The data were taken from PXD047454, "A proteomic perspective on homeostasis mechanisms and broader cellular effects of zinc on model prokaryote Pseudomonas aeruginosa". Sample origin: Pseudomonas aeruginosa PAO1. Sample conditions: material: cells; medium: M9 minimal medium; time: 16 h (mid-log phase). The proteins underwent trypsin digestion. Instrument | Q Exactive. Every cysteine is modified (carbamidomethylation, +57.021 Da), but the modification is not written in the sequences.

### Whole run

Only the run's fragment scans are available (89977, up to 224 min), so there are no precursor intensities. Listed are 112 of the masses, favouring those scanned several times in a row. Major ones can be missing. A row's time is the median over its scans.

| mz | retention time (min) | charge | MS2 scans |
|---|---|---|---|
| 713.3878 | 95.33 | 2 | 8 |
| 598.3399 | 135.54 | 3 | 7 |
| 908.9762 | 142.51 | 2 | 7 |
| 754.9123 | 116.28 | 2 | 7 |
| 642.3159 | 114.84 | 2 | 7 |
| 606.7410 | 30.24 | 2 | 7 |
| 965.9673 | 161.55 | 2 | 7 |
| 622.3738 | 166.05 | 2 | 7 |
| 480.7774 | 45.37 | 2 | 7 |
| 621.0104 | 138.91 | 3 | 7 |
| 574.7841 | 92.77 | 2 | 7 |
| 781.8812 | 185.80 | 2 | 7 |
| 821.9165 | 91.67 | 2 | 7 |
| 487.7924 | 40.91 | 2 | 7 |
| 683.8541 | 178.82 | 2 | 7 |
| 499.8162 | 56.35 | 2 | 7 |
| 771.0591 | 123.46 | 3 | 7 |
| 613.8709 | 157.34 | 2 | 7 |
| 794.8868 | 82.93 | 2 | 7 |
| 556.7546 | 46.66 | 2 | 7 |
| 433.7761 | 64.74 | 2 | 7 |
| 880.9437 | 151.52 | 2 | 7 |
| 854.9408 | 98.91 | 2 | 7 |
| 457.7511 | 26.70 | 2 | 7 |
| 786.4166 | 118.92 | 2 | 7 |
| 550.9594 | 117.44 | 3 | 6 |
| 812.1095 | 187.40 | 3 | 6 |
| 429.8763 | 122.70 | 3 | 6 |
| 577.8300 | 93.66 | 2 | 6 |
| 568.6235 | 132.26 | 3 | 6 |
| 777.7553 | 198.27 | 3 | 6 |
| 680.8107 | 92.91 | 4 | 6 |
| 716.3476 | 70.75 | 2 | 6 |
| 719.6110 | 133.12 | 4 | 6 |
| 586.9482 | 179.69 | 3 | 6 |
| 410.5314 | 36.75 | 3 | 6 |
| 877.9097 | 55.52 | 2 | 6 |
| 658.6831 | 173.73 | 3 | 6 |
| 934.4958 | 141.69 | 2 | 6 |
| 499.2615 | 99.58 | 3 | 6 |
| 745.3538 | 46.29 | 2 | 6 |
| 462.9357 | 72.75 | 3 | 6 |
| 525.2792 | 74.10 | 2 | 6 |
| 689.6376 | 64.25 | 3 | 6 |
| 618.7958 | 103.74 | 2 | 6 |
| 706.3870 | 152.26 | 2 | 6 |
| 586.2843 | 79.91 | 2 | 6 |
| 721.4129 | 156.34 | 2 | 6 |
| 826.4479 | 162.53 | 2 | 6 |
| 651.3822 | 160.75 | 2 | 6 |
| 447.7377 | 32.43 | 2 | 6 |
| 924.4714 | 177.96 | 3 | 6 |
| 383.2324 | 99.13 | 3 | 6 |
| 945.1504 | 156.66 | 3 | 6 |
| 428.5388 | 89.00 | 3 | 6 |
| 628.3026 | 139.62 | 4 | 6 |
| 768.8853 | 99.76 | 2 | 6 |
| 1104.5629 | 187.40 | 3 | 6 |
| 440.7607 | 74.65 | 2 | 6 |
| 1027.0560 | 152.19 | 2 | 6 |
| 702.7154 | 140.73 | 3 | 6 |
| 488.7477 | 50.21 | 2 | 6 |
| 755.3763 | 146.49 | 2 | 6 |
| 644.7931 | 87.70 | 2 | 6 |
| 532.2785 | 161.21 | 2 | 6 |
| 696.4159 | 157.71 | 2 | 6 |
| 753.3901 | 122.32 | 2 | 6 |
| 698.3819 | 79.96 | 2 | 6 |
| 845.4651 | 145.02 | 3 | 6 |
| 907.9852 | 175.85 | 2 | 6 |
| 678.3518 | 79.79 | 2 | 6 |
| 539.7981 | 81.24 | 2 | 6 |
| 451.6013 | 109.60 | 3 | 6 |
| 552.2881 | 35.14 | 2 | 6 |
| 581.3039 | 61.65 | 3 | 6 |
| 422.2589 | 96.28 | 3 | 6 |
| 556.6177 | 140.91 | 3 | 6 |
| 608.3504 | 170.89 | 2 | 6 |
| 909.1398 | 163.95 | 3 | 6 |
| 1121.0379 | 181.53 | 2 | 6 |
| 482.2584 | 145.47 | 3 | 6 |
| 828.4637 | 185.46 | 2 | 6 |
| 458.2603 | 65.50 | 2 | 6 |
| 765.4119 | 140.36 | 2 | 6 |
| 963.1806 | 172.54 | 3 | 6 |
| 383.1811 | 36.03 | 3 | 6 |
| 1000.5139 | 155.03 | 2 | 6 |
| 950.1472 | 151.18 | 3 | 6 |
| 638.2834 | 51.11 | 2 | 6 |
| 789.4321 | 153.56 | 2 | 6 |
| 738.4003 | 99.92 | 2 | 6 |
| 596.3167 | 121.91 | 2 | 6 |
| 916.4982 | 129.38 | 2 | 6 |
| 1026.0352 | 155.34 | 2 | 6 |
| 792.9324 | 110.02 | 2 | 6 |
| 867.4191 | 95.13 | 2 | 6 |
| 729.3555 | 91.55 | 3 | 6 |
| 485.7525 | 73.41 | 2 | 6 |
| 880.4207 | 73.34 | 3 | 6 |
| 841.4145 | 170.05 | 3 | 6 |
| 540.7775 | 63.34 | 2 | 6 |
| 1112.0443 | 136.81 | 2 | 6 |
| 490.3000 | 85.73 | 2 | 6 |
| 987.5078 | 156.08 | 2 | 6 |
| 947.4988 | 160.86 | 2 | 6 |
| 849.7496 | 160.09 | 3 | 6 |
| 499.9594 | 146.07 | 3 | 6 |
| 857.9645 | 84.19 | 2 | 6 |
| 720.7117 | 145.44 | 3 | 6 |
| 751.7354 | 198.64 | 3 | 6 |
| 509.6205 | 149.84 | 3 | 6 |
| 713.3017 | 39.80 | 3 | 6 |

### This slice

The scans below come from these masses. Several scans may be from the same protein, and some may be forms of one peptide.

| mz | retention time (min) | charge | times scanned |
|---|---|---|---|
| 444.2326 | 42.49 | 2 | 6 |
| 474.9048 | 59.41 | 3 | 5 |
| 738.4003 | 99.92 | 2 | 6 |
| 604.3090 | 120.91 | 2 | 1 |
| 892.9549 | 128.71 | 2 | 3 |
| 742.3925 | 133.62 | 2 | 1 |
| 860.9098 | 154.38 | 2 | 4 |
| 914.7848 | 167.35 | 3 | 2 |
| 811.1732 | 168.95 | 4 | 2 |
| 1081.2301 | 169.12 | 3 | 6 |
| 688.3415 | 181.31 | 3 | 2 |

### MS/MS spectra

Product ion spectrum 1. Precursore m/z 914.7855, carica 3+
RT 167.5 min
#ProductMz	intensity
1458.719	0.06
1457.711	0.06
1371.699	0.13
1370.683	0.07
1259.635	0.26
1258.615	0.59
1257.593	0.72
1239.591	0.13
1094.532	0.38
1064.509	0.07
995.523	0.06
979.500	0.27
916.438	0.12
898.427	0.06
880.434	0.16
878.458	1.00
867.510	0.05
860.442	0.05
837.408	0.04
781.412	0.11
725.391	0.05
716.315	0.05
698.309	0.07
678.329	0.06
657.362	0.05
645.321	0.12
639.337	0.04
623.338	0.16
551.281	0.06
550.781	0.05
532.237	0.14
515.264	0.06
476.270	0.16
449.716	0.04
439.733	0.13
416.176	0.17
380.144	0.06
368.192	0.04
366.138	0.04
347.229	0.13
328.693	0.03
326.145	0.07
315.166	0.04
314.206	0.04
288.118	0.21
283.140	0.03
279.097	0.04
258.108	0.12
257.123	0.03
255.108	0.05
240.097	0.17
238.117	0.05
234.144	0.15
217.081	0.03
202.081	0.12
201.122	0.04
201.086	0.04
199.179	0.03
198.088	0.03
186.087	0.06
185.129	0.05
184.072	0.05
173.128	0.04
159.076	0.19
What it could be: {"SAEQGGSVSLLAANSIYDTPGTFELSK": "99%"}
Protein: Outer membrane protein assembly factor BamC (PA1011, Q9I4W2)
Interpreted peaks:
ion	m/z
b2	159.076
internal SL-CO	173.128
internal NS-H2O	184.072
internal LA	185.129
internal QG	186.087
internal AE	201.086
internal SL	201.122
internal NS	202.081
internal DT	217.081
y2	234.144
internal EQ-H2O	240.097
internal AAN	257.123
internal EQ	258.108
internal YD	279.097
b3	288.118
internal SLL	314.206
internal NSI	315.166
y3	347.229
internal YDT	380.144
b4	416.176
y8++	439.733
y4	476.270
internal PGTFE	532.237
y5	623.338
internal PGTFEL	645.321
b8-H2O	698.309
b8	716.315
y7	781.412
y8-H2O	860.442
y8	878.458
b10-H2O	898.427
b10	916.438
y9	979.500
y10	1094.532
y11-H2O	1239.591
y11	1257.593
y12	1370.683
y13	1457.711
y13 13C	1458.719

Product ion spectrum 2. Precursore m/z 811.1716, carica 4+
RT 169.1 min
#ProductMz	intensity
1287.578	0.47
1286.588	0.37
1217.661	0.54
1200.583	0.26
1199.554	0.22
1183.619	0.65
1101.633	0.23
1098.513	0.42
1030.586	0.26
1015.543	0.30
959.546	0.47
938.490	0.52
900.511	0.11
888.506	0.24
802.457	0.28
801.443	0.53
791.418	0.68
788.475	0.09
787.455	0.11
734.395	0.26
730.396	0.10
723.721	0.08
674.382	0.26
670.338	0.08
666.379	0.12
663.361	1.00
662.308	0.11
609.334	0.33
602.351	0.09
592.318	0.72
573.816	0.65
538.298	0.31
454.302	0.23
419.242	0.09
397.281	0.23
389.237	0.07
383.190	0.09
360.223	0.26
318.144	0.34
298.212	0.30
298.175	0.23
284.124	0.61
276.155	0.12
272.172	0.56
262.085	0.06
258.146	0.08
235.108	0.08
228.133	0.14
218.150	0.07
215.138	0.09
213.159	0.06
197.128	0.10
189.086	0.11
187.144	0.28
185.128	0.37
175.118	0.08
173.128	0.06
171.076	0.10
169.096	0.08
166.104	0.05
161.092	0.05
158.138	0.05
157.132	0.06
What it could be: {"LTTVSDAVQVTVDKDINTSAPADVAQNVLEK": "90%"}
Protein: Outer membrane protein assembly factor BamC (PA1011, Q9I4W2)
Interpreted peaks:
ion	m/z
a2	187.144
b2-H2O	197.128
b2	215.138
y2-H2O	258.146
y2	276.155
internal PAD	284.124
b3-H2O	298.175
internal PADV	383.190
y3	389.237
y11++	592.318
y5	602.351
b7-H2O	670.338
y7	801.443
y8	900.511
y9	1015.543
y11	1183.619
Probably mixed in: AILVIAEHNNAALAAATLNTVAAAK, charge 3, m/z 811.13; its peaks: b2 185.128, y2 218.150, b3 298.212, y4 360.223, b4 397.281, y7 674.382, y9 888.506, y10 959.546, y11 1030.586, b12 1217.661

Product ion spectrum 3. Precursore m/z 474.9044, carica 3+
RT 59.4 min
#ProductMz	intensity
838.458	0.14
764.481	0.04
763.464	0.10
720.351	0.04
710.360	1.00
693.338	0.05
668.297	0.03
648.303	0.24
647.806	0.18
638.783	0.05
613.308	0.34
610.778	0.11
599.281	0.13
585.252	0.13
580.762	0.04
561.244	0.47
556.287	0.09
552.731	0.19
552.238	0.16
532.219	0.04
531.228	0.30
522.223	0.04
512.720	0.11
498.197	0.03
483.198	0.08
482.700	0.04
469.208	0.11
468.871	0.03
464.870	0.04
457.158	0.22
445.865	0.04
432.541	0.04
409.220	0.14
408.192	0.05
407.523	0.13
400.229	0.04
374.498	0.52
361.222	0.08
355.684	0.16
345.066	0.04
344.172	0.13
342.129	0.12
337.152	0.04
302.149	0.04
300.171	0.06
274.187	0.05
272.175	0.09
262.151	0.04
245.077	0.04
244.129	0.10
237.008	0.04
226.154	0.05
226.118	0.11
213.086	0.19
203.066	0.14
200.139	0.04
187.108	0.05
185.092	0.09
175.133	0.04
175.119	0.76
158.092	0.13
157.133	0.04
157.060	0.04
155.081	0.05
What it could be: {"KPDEDKPGFFSR": "99%"}
Protein: Outer membrane protein assembly factor BamC (PA1011, Q9I4W2)
Interpreted peaks:
ion	m/z
internal PG	155.081
y1-NH3	158.092
y1	175.119
internal PD-CO	185.092
internal PD	213.086
b2	226.154
internal DK	244.129
internal DE	245.077
y2	262.151
internal PGF	302.149
internal PDE	342.129
y6++	355.684
y3	409.220
internal PDED	457.158
y4	556.287
b5	585.252
y10++	599.281
y5	613.308
y11++	647.806
y11++ 13C	648.303
y6-NH3	693.338
y6	710.360
y7	838.458

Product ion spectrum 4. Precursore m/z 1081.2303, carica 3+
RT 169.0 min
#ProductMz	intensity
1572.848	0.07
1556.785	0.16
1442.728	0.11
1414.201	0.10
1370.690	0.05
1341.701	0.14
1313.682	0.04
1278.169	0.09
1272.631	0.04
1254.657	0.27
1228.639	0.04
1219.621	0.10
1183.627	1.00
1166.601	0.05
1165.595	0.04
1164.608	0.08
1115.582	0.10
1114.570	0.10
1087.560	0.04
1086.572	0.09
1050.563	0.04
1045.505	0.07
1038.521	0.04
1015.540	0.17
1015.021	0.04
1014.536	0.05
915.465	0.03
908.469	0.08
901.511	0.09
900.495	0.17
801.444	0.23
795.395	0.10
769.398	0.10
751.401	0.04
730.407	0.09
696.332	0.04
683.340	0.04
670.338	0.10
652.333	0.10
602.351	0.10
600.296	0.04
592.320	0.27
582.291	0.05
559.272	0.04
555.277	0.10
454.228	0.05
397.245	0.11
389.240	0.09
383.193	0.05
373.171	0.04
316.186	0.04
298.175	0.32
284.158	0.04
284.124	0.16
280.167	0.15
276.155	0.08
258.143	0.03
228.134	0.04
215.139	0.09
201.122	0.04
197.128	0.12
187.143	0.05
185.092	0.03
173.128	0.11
Same neutral mass as scan 2, in a different charge state and at about the same time. The peaks in common include that scan's b2, y2, y3, y5, y7, y9, y11 and y11++.
What it could be: {"LTTVSDAVQVTVDKDINTSAPADVAQNVLEK": "99%"}
Protein: Outer membrane protein assembly factor BamC (PA1011, Q9I4W2)
Interpreted peaks:
ion	m/z
internal TV-CO	173.128
a2	187.143
b2-H2O	197.128
internal TV	201.122
b2	215.139
internal VQ	228.134
y2-H2O	258.143
y2	276.155
internal PAD	284.124
b3-H2O	298.175
b3	316.186
internal VSDA	373.171
internal PADV	383.193
y3	389.240
b4-H2O	397.245
internal PADVA	454.228
y11++	592.320
y5	602.351
b7-H2O	670.338
y6	730.407
b8-H2O	769.398
y7	801.444
b9	915.465
b10	1014.536
y9	1015.540
y10	1086.572
y21++	1114.570
b11	1115.582
y11-NH3	1166.601
y11	1183.627
y23-NH3++	1219.621
y12	1254.657
y13	1341.701
y26++	1370.690
y27++	1414.201
y14	1442.728
y15	1556.785

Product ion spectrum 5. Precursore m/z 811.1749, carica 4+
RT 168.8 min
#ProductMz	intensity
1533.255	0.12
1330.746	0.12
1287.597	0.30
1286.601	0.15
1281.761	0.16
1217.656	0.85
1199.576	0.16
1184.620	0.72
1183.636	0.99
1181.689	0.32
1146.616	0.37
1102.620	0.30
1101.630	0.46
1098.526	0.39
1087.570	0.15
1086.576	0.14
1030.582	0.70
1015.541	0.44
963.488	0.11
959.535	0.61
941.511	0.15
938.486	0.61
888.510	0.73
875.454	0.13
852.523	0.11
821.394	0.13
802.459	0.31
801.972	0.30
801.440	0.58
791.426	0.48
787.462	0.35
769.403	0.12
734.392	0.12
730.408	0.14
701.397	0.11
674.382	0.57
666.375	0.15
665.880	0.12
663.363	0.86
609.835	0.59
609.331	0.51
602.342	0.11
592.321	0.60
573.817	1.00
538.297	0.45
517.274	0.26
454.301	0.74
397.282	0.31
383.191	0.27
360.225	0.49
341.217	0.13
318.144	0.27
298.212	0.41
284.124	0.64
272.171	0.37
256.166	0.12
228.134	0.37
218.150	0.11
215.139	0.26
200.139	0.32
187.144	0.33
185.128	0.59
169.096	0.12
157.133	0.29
Same neutral mass as scan 4, in a different charge state and at about the same time. Recurring here: that scan's b2, y5, y6, y7, y9, y10, y11 and y11++.
What it could be: {"LTTVSDAVQVTVDKDINTSAPADVAQNVLEK": "60%", "something else": "40%"}
Protein: Outer membrane protein assembly factor BamC (PA1011, Q9I4W2), if the peptide is right
Interpreted peaks:
ion	m/z
a2	187.144
b2	215.139
y11++	592.321
y5	602.342
y6	730.408
b8-H2O	769.403
y7	801.440
y9	1015.541
y10	1086.576
y10 13C	1087.570
y11	1183.636
Probably mixed in: AILVIAEHNNAALAAATLNTVAAAK, charge 3, m/z 811.13; its peaks: b2 185.128, y2 218.150, b3 298.212, y4 360.225, b4 397.282, y7 674.382, y8 787.462, y9 888.510, y11 1030.582, y12 1101.630, b12 1217.656, b13 1330.746

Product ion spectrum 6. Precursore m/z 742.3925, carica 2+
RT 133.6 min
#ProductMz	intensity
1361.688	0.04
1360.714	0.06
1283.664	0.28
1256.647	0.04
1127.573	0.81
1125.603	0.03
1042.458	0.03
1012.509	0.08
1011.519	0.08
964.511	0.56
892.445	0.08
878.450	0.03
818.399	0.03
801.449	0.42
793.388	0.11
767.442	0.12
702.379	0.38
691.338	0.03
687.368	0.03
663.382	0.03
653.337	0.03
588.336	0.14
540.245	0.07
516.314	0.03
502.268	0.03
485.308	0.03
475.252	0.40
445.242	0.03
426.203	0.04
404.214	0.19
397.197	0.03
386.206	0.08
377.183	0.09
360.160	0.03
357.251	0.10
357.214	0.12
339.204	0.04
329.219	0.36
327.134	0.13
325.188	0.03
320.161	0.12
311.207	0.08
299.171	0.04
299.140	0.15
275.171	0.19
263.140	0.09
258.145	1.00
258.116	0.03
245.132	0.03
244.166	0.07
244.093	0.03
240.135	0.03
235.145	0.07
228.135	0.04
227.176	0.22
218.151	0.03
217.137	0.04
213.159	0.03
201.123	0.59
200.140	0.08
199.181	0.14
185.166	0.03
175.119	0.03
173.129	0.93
What it could be: {"SLGVYYVNIAEGAK": "99%"}
Protein: Outer membrane protein assembly factor BamC (PA1011, Q9I4W2)
Interpreted peaks:
ion	m/z
a2	173.129
y2-H2O	200.140
b2	201.123
y2	218.151
internal NI	228.135
internal VY-CO	235.145
b3-H2O	240.135
b3	258.145
internal VY	263.140
y3	275.171
internal YY-CO	299.140
internal NIA	299.171
internal GVY	320.161
internal YY	327.134
a4	329.219
b4-H2O	339.204
b4	357.214
internal YVN	377.183
y4-H2O	386.206
y4	404.214
internal VYY	426.203
y5	475.252
b5-H2O	502.268
internal YYVN	540.245
y6	588.336
y7	702.379
y8	801.449
b8-H2O	878.450
y9	964.511
y10	1127.573
y12	1283.664

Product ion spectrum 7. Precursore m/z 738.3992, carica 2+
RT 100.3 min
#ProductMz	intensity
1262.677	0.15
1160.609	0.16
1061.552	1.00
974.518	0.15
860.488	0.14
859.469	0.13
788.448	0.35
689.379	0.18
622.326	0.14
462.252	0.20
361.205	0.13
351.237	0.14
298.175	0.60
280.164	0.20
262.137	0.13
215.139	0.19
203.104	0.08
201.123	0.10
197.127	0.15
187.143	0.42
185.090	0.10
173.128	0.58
What it could be: {"LTTVSDAVQVTVDK": "99%"}
Protein: Outer membrane protein assembly factor BamC (PA1011, Q9I4W2)
Interpreted peaks:
ion	m/z
internal TV-CO	173.128
a2	187.143
b2-H2O	197.127
internal TV	201.123
b2	215.139
y2	262.137
b3-H2O	298.175
y3	361.205
y4	462.252
y12-H2O++	622.326
y6	689.379
y7	788.448
y8	859.469
y9	974.518
y10	1061.552
y11	1160.609

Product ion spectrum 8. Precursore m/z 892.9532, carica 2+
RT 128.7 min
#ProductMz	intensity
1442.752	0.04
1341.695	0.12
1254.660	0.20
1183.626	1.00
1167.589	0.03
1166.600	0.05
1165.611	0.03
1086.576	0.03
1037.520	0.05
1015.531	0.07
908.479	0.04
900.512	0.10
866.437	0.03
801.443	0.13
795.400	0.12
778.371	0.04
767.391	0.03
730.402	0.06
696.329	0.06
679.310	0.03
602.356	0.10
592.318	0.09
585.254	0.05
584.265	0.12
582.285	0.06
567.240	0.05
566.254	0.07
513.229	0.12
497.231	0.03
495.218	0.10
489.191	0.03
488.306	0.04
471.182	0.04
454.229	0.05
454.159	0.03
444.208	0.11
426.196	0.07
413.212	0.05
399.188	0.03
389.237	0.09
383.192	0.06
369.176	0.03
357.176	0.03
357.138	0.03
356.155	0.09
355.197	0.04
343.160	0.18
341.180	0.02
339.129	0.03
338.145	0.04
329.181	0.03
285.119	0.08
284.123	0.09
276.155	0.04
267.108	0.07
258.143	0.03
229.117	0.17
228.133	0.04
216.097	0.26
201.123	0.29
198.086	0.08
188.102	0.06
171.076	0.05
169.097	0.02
Compared with scan 2, this peptide measures about 1456.77 Da lighter. Recurring here: that scan's y2, y3, y7, y8, y9, y11 and y11++.
What it could be: {"DINTSAPADVAQNVLEK": "99%"}
Protein: Outer membrane protein assembly factor BamC (PA1011, Q9I4W2)
Interpreted peaks:
ion	m/z
internal AP	169.097
internal NT-CO	188.102
internal NT-H2O	198.086
a2	201.123
internal NT	216.097
internal IN	228.133
b2	229.117
y2-H2O	258.143
y2	276.155
internal PAD	284.123
internal INT	329.181
b3	343.160
internal TSAP	357.176
internal PADV	383.192
y3	389.237
internal VAQN	413.212
b4-H2O	426.196
b4	444.208
internal PADVA	454.229
y4	488.306
b5-H2O	513.229
internal PADVAQ	582.285
b6-H2O	584.265
b6-NH3	585.254
y11++	592.318
y6	730.402
y7	801.443
y8	900.512
y9	1015.531
y10	1086.576
y11-H2O	1165.611
y11-NH3	1166.600
y11	1183.626
y12	1254.660
y13	1341.695
y14	1442.752

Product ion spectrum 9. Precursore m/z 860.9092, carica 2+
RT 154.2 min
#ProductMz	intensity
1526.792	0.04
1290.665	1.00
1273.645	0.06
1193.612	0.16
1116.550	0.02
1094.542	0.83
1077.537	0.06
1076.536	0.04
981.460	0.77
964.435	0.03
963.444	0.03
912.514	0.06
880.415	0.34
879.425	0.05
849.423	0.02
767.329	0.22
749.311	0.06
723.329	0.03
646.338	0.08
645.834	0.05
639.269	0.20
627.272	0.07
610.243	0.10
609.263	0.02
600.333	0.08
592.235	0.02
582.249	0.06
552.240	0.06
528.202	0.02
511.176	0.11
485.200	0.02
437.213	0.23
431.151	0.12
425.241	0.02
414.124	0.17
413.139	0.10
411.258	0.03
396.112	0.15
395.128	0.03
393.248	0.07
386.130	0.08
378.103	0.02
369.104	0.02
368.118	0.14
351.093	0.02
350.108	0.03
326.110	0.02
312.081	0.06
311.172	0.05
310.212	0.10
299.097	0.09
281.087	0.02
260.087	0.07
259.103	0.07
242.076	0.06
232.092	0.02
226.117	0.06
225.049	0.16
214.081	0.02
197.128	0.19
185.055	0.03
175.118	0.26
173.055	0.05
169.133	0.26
What it could be: {"DGSGNPVLTLQSDFDR": "99%"}
Protein: Outer membrane protein assembly factor BamC (PA1011, Q9I4W2)
Interpreted peaks:
ion	m/z
internal PV-CO	169.133
b2	173.055
y1	175.118
internal PV	197.128
a3	232.092
b3-H2O	242.076
internal SGN	259.103
b3	260.087
b4-H2O	299.097
internal PVL	310.212
internal NPV	311.172
internal PVLT	411.258
b5-H2O	413.139
b5-NH3	414.124
b5	431.151
y3	437.213
b6-NH3	511.176
b6	528.202
y4	552.240
b7-H2O	609.263
b7-NH3	610.243
b7	627.272
y5	639.269
y11++	645.834
b8-NH3	723.329
y6	767.329
y7	880.415
y8-H2O	963.444
y8-NH3	964.435
y8	981.460
y9-H2O	1076.536
y9-H2O 13C	1077.537
y9	1094.542
y10	1193.612
y11-NH3	1273.645
y11	1290.665

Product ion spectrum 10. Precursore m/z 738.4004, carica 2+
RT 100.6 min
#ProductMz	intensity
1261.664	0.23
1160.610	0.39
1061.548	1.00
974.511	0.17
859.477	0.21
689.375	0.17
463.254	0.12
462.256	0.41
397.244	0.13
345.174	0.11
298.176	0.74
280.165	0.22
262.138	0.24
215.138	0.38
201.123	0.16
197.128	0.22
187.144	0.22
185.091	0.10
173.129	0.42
Same precursor as scan 7 and at about the same time. Shared peaks include scan 7's b2, y2, y4, y6, y8, y9, y10 and y11.
What it could be: {"LTTVSDAVQVTVDK": "99%"}
Protein: Outer membrane protein assembly factor BamC (PA1011, Q9I4W2)
Interpreted peaks:
ion	m/z
internal TV-CO	173.129
a2	187.144
b2-H2O	197.128
internal TV	201.123
b2	215.138
y2	262.138
b3-H2O	298.176
b4-H2O	397.244
y4	462.256
y6	689.375
y8	859.477
y9	974.511
y10	1061.548
y11	1160.610
y12	1261.664

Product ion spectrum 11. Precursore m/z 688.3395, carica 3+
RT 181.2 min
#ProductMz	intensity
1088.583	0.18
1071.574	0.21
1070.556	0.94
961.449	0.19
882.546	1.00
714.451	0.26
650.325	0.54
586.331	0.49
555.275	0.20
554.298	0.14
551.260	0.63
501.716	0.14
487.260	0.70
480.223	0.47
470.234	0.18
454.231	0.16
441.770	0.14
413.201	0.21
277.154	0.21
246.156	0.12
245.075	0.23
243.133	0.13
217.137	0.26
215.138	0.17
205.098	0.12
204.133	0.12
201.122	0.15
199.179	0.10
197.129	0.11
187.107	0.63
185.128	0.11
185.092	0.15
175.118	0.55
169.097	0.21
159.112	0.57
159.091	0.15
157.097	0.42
What it could be: {"SVAPSLDAALLDEMVASM(ox)AR": "90%"}
Protein: Outer membrane protein assembly factor BamC (PA1011, Q9I4W2)
Interpreted peaks:
ion	m/z
a2	159.112
b2-H2O	169.097
y1	175.118
b2	187.107
y2	246.156
internal PSLD	413.201
y4	480.223
y5-CH4SO	487.260
y5	551.260
internal PSLDAA	555.275
y6-CH4SO	586.331
y6	650.325

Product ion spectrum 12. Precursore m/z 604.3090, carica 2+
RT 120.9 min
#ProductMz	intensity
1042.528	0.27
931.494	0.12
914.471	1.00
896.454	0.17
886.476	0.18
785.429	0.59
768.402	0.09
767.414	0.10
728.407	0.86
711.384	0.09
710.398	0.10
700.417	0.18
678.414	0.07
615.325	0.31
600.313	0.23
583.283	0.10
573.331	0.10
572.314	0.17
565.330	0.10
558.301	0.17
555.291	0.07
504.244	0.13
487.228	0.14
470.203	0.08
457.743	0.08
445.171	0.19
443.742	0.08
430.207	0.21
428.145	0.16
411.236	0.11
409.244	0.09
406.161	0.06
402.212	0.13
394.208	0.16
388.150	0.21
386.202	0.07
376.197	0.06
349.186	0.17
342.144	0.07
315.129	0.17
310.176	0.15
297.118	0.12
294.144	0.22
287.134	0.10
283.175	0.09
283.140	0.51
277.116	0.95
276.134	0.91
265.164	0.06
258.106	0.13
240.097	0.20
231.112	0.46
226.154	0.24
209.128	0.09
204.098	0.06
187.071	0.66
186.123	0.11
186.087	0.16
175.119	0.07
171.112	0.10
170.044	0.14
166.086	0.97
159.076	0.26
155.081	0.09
What it could be: {"KPGQFGLGEQF": "99%"}
Protein: Outer membrane protein assembly factor BamC (PA1011, Q9I4W2)
Interpreted peaks:
ion	m/z
internal PG	155.081
internal GE-CO	159.076
y1	166.086
internal GL	171.112
internal GQ	186.087
internal GE	187.071
b2-NH3	209.128
b2	226.154
internal EQ-H2O	240.097
internal EQ	258.106
b3-H2O	265.164
y2-H2O	276.134
y2-NH3	277.116
internal PGQ	283.140
b3	283.175
y2	294.144
internal GEQ-H2O	297.118
internal GEQ	315.129
b4-NH3	394.208
y3-NH3	406.161
b4	411.236
internal PGQF	430.207
b9++	457.743
internal PGQFG	487.228
b5	558.301
internal PGQFGL	600.313
b6	615.325
a7	700.417
b7-H2O	710.398
b7-NH3	711.384
b7	728.407
b8-H2O	767.414
b8-NH3	768.402
b8	785.429
a9	886.476
b9-H2O	896.454
b9	914.471
b10	1042.528
Probably mixed in: ATNVVDNYQQLGVVYK, charge 3, m/z 604.31; its peaks: b3 287.134, y2 310.176, b4 386.202, y3 409.244, y5 565.330, y6 678.414

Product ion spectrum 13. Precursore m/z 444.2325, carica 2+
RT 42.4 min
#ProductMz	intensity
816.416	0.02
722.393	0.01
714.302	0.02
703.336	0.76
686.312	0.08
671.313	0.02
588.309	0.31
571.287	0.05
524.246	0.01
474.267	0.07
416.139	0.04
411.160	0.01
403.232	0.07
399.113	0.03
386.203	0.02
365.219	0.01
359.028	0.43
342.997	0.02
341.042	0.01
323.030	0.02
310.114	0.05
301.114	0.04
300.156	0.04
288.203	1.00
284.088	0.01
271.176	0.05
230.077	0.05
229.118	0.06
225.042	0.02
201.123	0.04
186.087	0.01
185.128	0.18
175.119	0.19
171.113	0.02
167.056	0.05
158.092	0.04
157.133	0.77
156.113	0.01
What it could be: {"ALDNADIR": "99%"}
Protein: Outer membrane protein assembly factor BamC (PA1011, Q9I4W2)
Interpreted peaks:
ion	m/z
a2	157.133
y1-NH3	158.092
y1	175.119
b2	185.128
internal NA	186.087
internal LD-CO	201.123
internal LD	229.118
internal DN	230.077
y2-NH3	271.176
y2	288.203
b3	300.156
internal DNA	301.114
y3-NH3	386.203
y3	403.232
internal DNAD	416.139
y4	474.267
y5-NH3	571.287
y5	588.309
y6-NH3	686.312
y6	703.336
y7	816.416

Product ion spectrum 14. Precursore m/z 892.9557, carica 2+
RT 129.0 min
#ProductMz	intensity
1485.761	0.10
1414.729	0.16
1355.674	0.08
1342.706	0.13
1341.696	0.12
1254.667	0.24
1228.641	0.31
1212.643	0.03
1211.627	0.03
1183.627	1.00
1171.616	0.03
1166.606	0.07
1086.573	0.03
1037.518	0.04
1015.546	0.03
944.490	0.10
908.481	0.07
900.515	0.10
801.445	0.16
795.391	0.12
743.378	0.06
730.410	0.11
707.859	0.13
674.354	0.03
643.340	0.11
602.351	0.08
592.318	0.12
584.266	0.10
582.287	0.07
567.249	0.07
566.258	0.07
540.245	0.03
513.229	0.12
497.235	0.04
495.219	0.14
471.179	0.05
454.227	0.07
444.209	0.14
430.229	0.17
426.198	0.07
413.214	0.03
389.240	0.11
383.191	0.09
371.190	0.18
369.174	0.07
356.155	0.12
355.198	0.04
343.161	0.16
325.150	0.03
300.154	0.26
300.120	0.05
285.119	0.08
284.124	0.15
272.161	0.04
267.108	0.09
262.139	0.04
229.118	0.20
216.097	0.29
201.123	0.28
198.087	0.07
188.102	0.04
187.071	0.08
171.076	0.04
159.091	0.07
The same precursor as scan 8 and at about the same time. Shared peaks include that scan's y7, y8, y9, y10, y11, y11++, y12 and y13.
What it could be: {"DINTSAPADVAQNVLEK": "99%"}
Protein: Outer membrane protein assembly factor BamC (PA1011, Q9I4W2)
Interpreted peaks:
ion	m/z
internal AD	187.071
internal NT-CO	188.102
internal NT-H2O	198.087
a2	201.123
internal NT	216.097
b2	229.118
internal PAD	284.124
b3-H2O	325.150
b3	343.161
internal PADV	383.191
y3	389.240
internal VAQN	413.214
b4-H2O	426.198
b4	444.209
internal PADVA	454.227
b5-H2O	513.229
internal PADVAQ	582.287
b6-H2O	584.266
y11++	592.318
y5	602.351
y6	730.410
y7	801.445
y8	900.515
y9	1015.546
y10	1086.573
y11-NH3	1166.606
y11	1183.627
y12	1254.667
y13	1341.696
y13 13C	1342.706

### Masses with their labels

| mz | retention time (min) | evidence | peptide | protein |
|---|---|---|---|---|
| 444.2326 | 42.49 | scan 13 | ALDNADIR | Outer membrane protein assembly factor BamC (Q9I4W2) |
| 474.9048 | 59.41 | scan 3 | KPDEDKPGFFSR | Outer membrane protein assembly factor BamC (Q9I4W2) |
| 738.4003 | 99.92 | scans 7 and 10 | LTTVSDAVQVTVDK | Outer membrane protein assembly factor BamC (Q9I4W2) |
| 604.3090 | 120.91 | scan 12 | KPGQFGLGEQF | Outer membrane protein assembly factor BamC (Q9I4W2) |
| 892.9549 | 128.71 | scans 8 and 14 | DINTSAPADVAQNVLEK | Outer membrane protein assembly factor BamC (Q9I4W2) |
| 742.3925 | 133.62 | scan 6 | SLGVYYVNIAEGAK | Outer membrane protein assembly factor BamC (Q9I4W2) |
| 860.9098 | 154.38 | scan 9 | DGSGNPVLTLQSDFDR | Outer membrane protein assembly factor BamC (Q9I4W2) |
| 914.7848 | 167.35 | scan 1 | SAEQGGSVSLLAANSIYDTPGTFELSK | Outer membrane protein assembly factor BamC (Q9I4W2) |
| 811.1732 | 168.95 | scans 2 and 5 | LTTVSDAVQVTVDKDINTSAPADVAQNVLEK | Outer membrane protein assembly factor BamC (Q9I4W2) |
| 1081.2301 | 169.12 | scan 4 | LTTVSDAVQVTVDKDINTSAPADVAQNVLEK | Outer membrane protein assembly factor BamC (Q9I4W2) |
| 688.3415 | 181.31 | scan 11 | SVAPSLDAALLDEMVASM(ox)AR | Outer membrane protein assembly factor BamC (Q9I4W2) |

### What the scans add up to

- Scans 1, 2, 3, 4, 6, 7, 8, 9, 10, 11, 12, 13 and 14: 10 peptides of Outer membrane protein assembly factor BamC (PA1011, Q9I4W2). These scans cover residues 208-270, 278-285, 292-317, 340-370 and 386-396 of its 396 residues. Scan 5 may belong here too.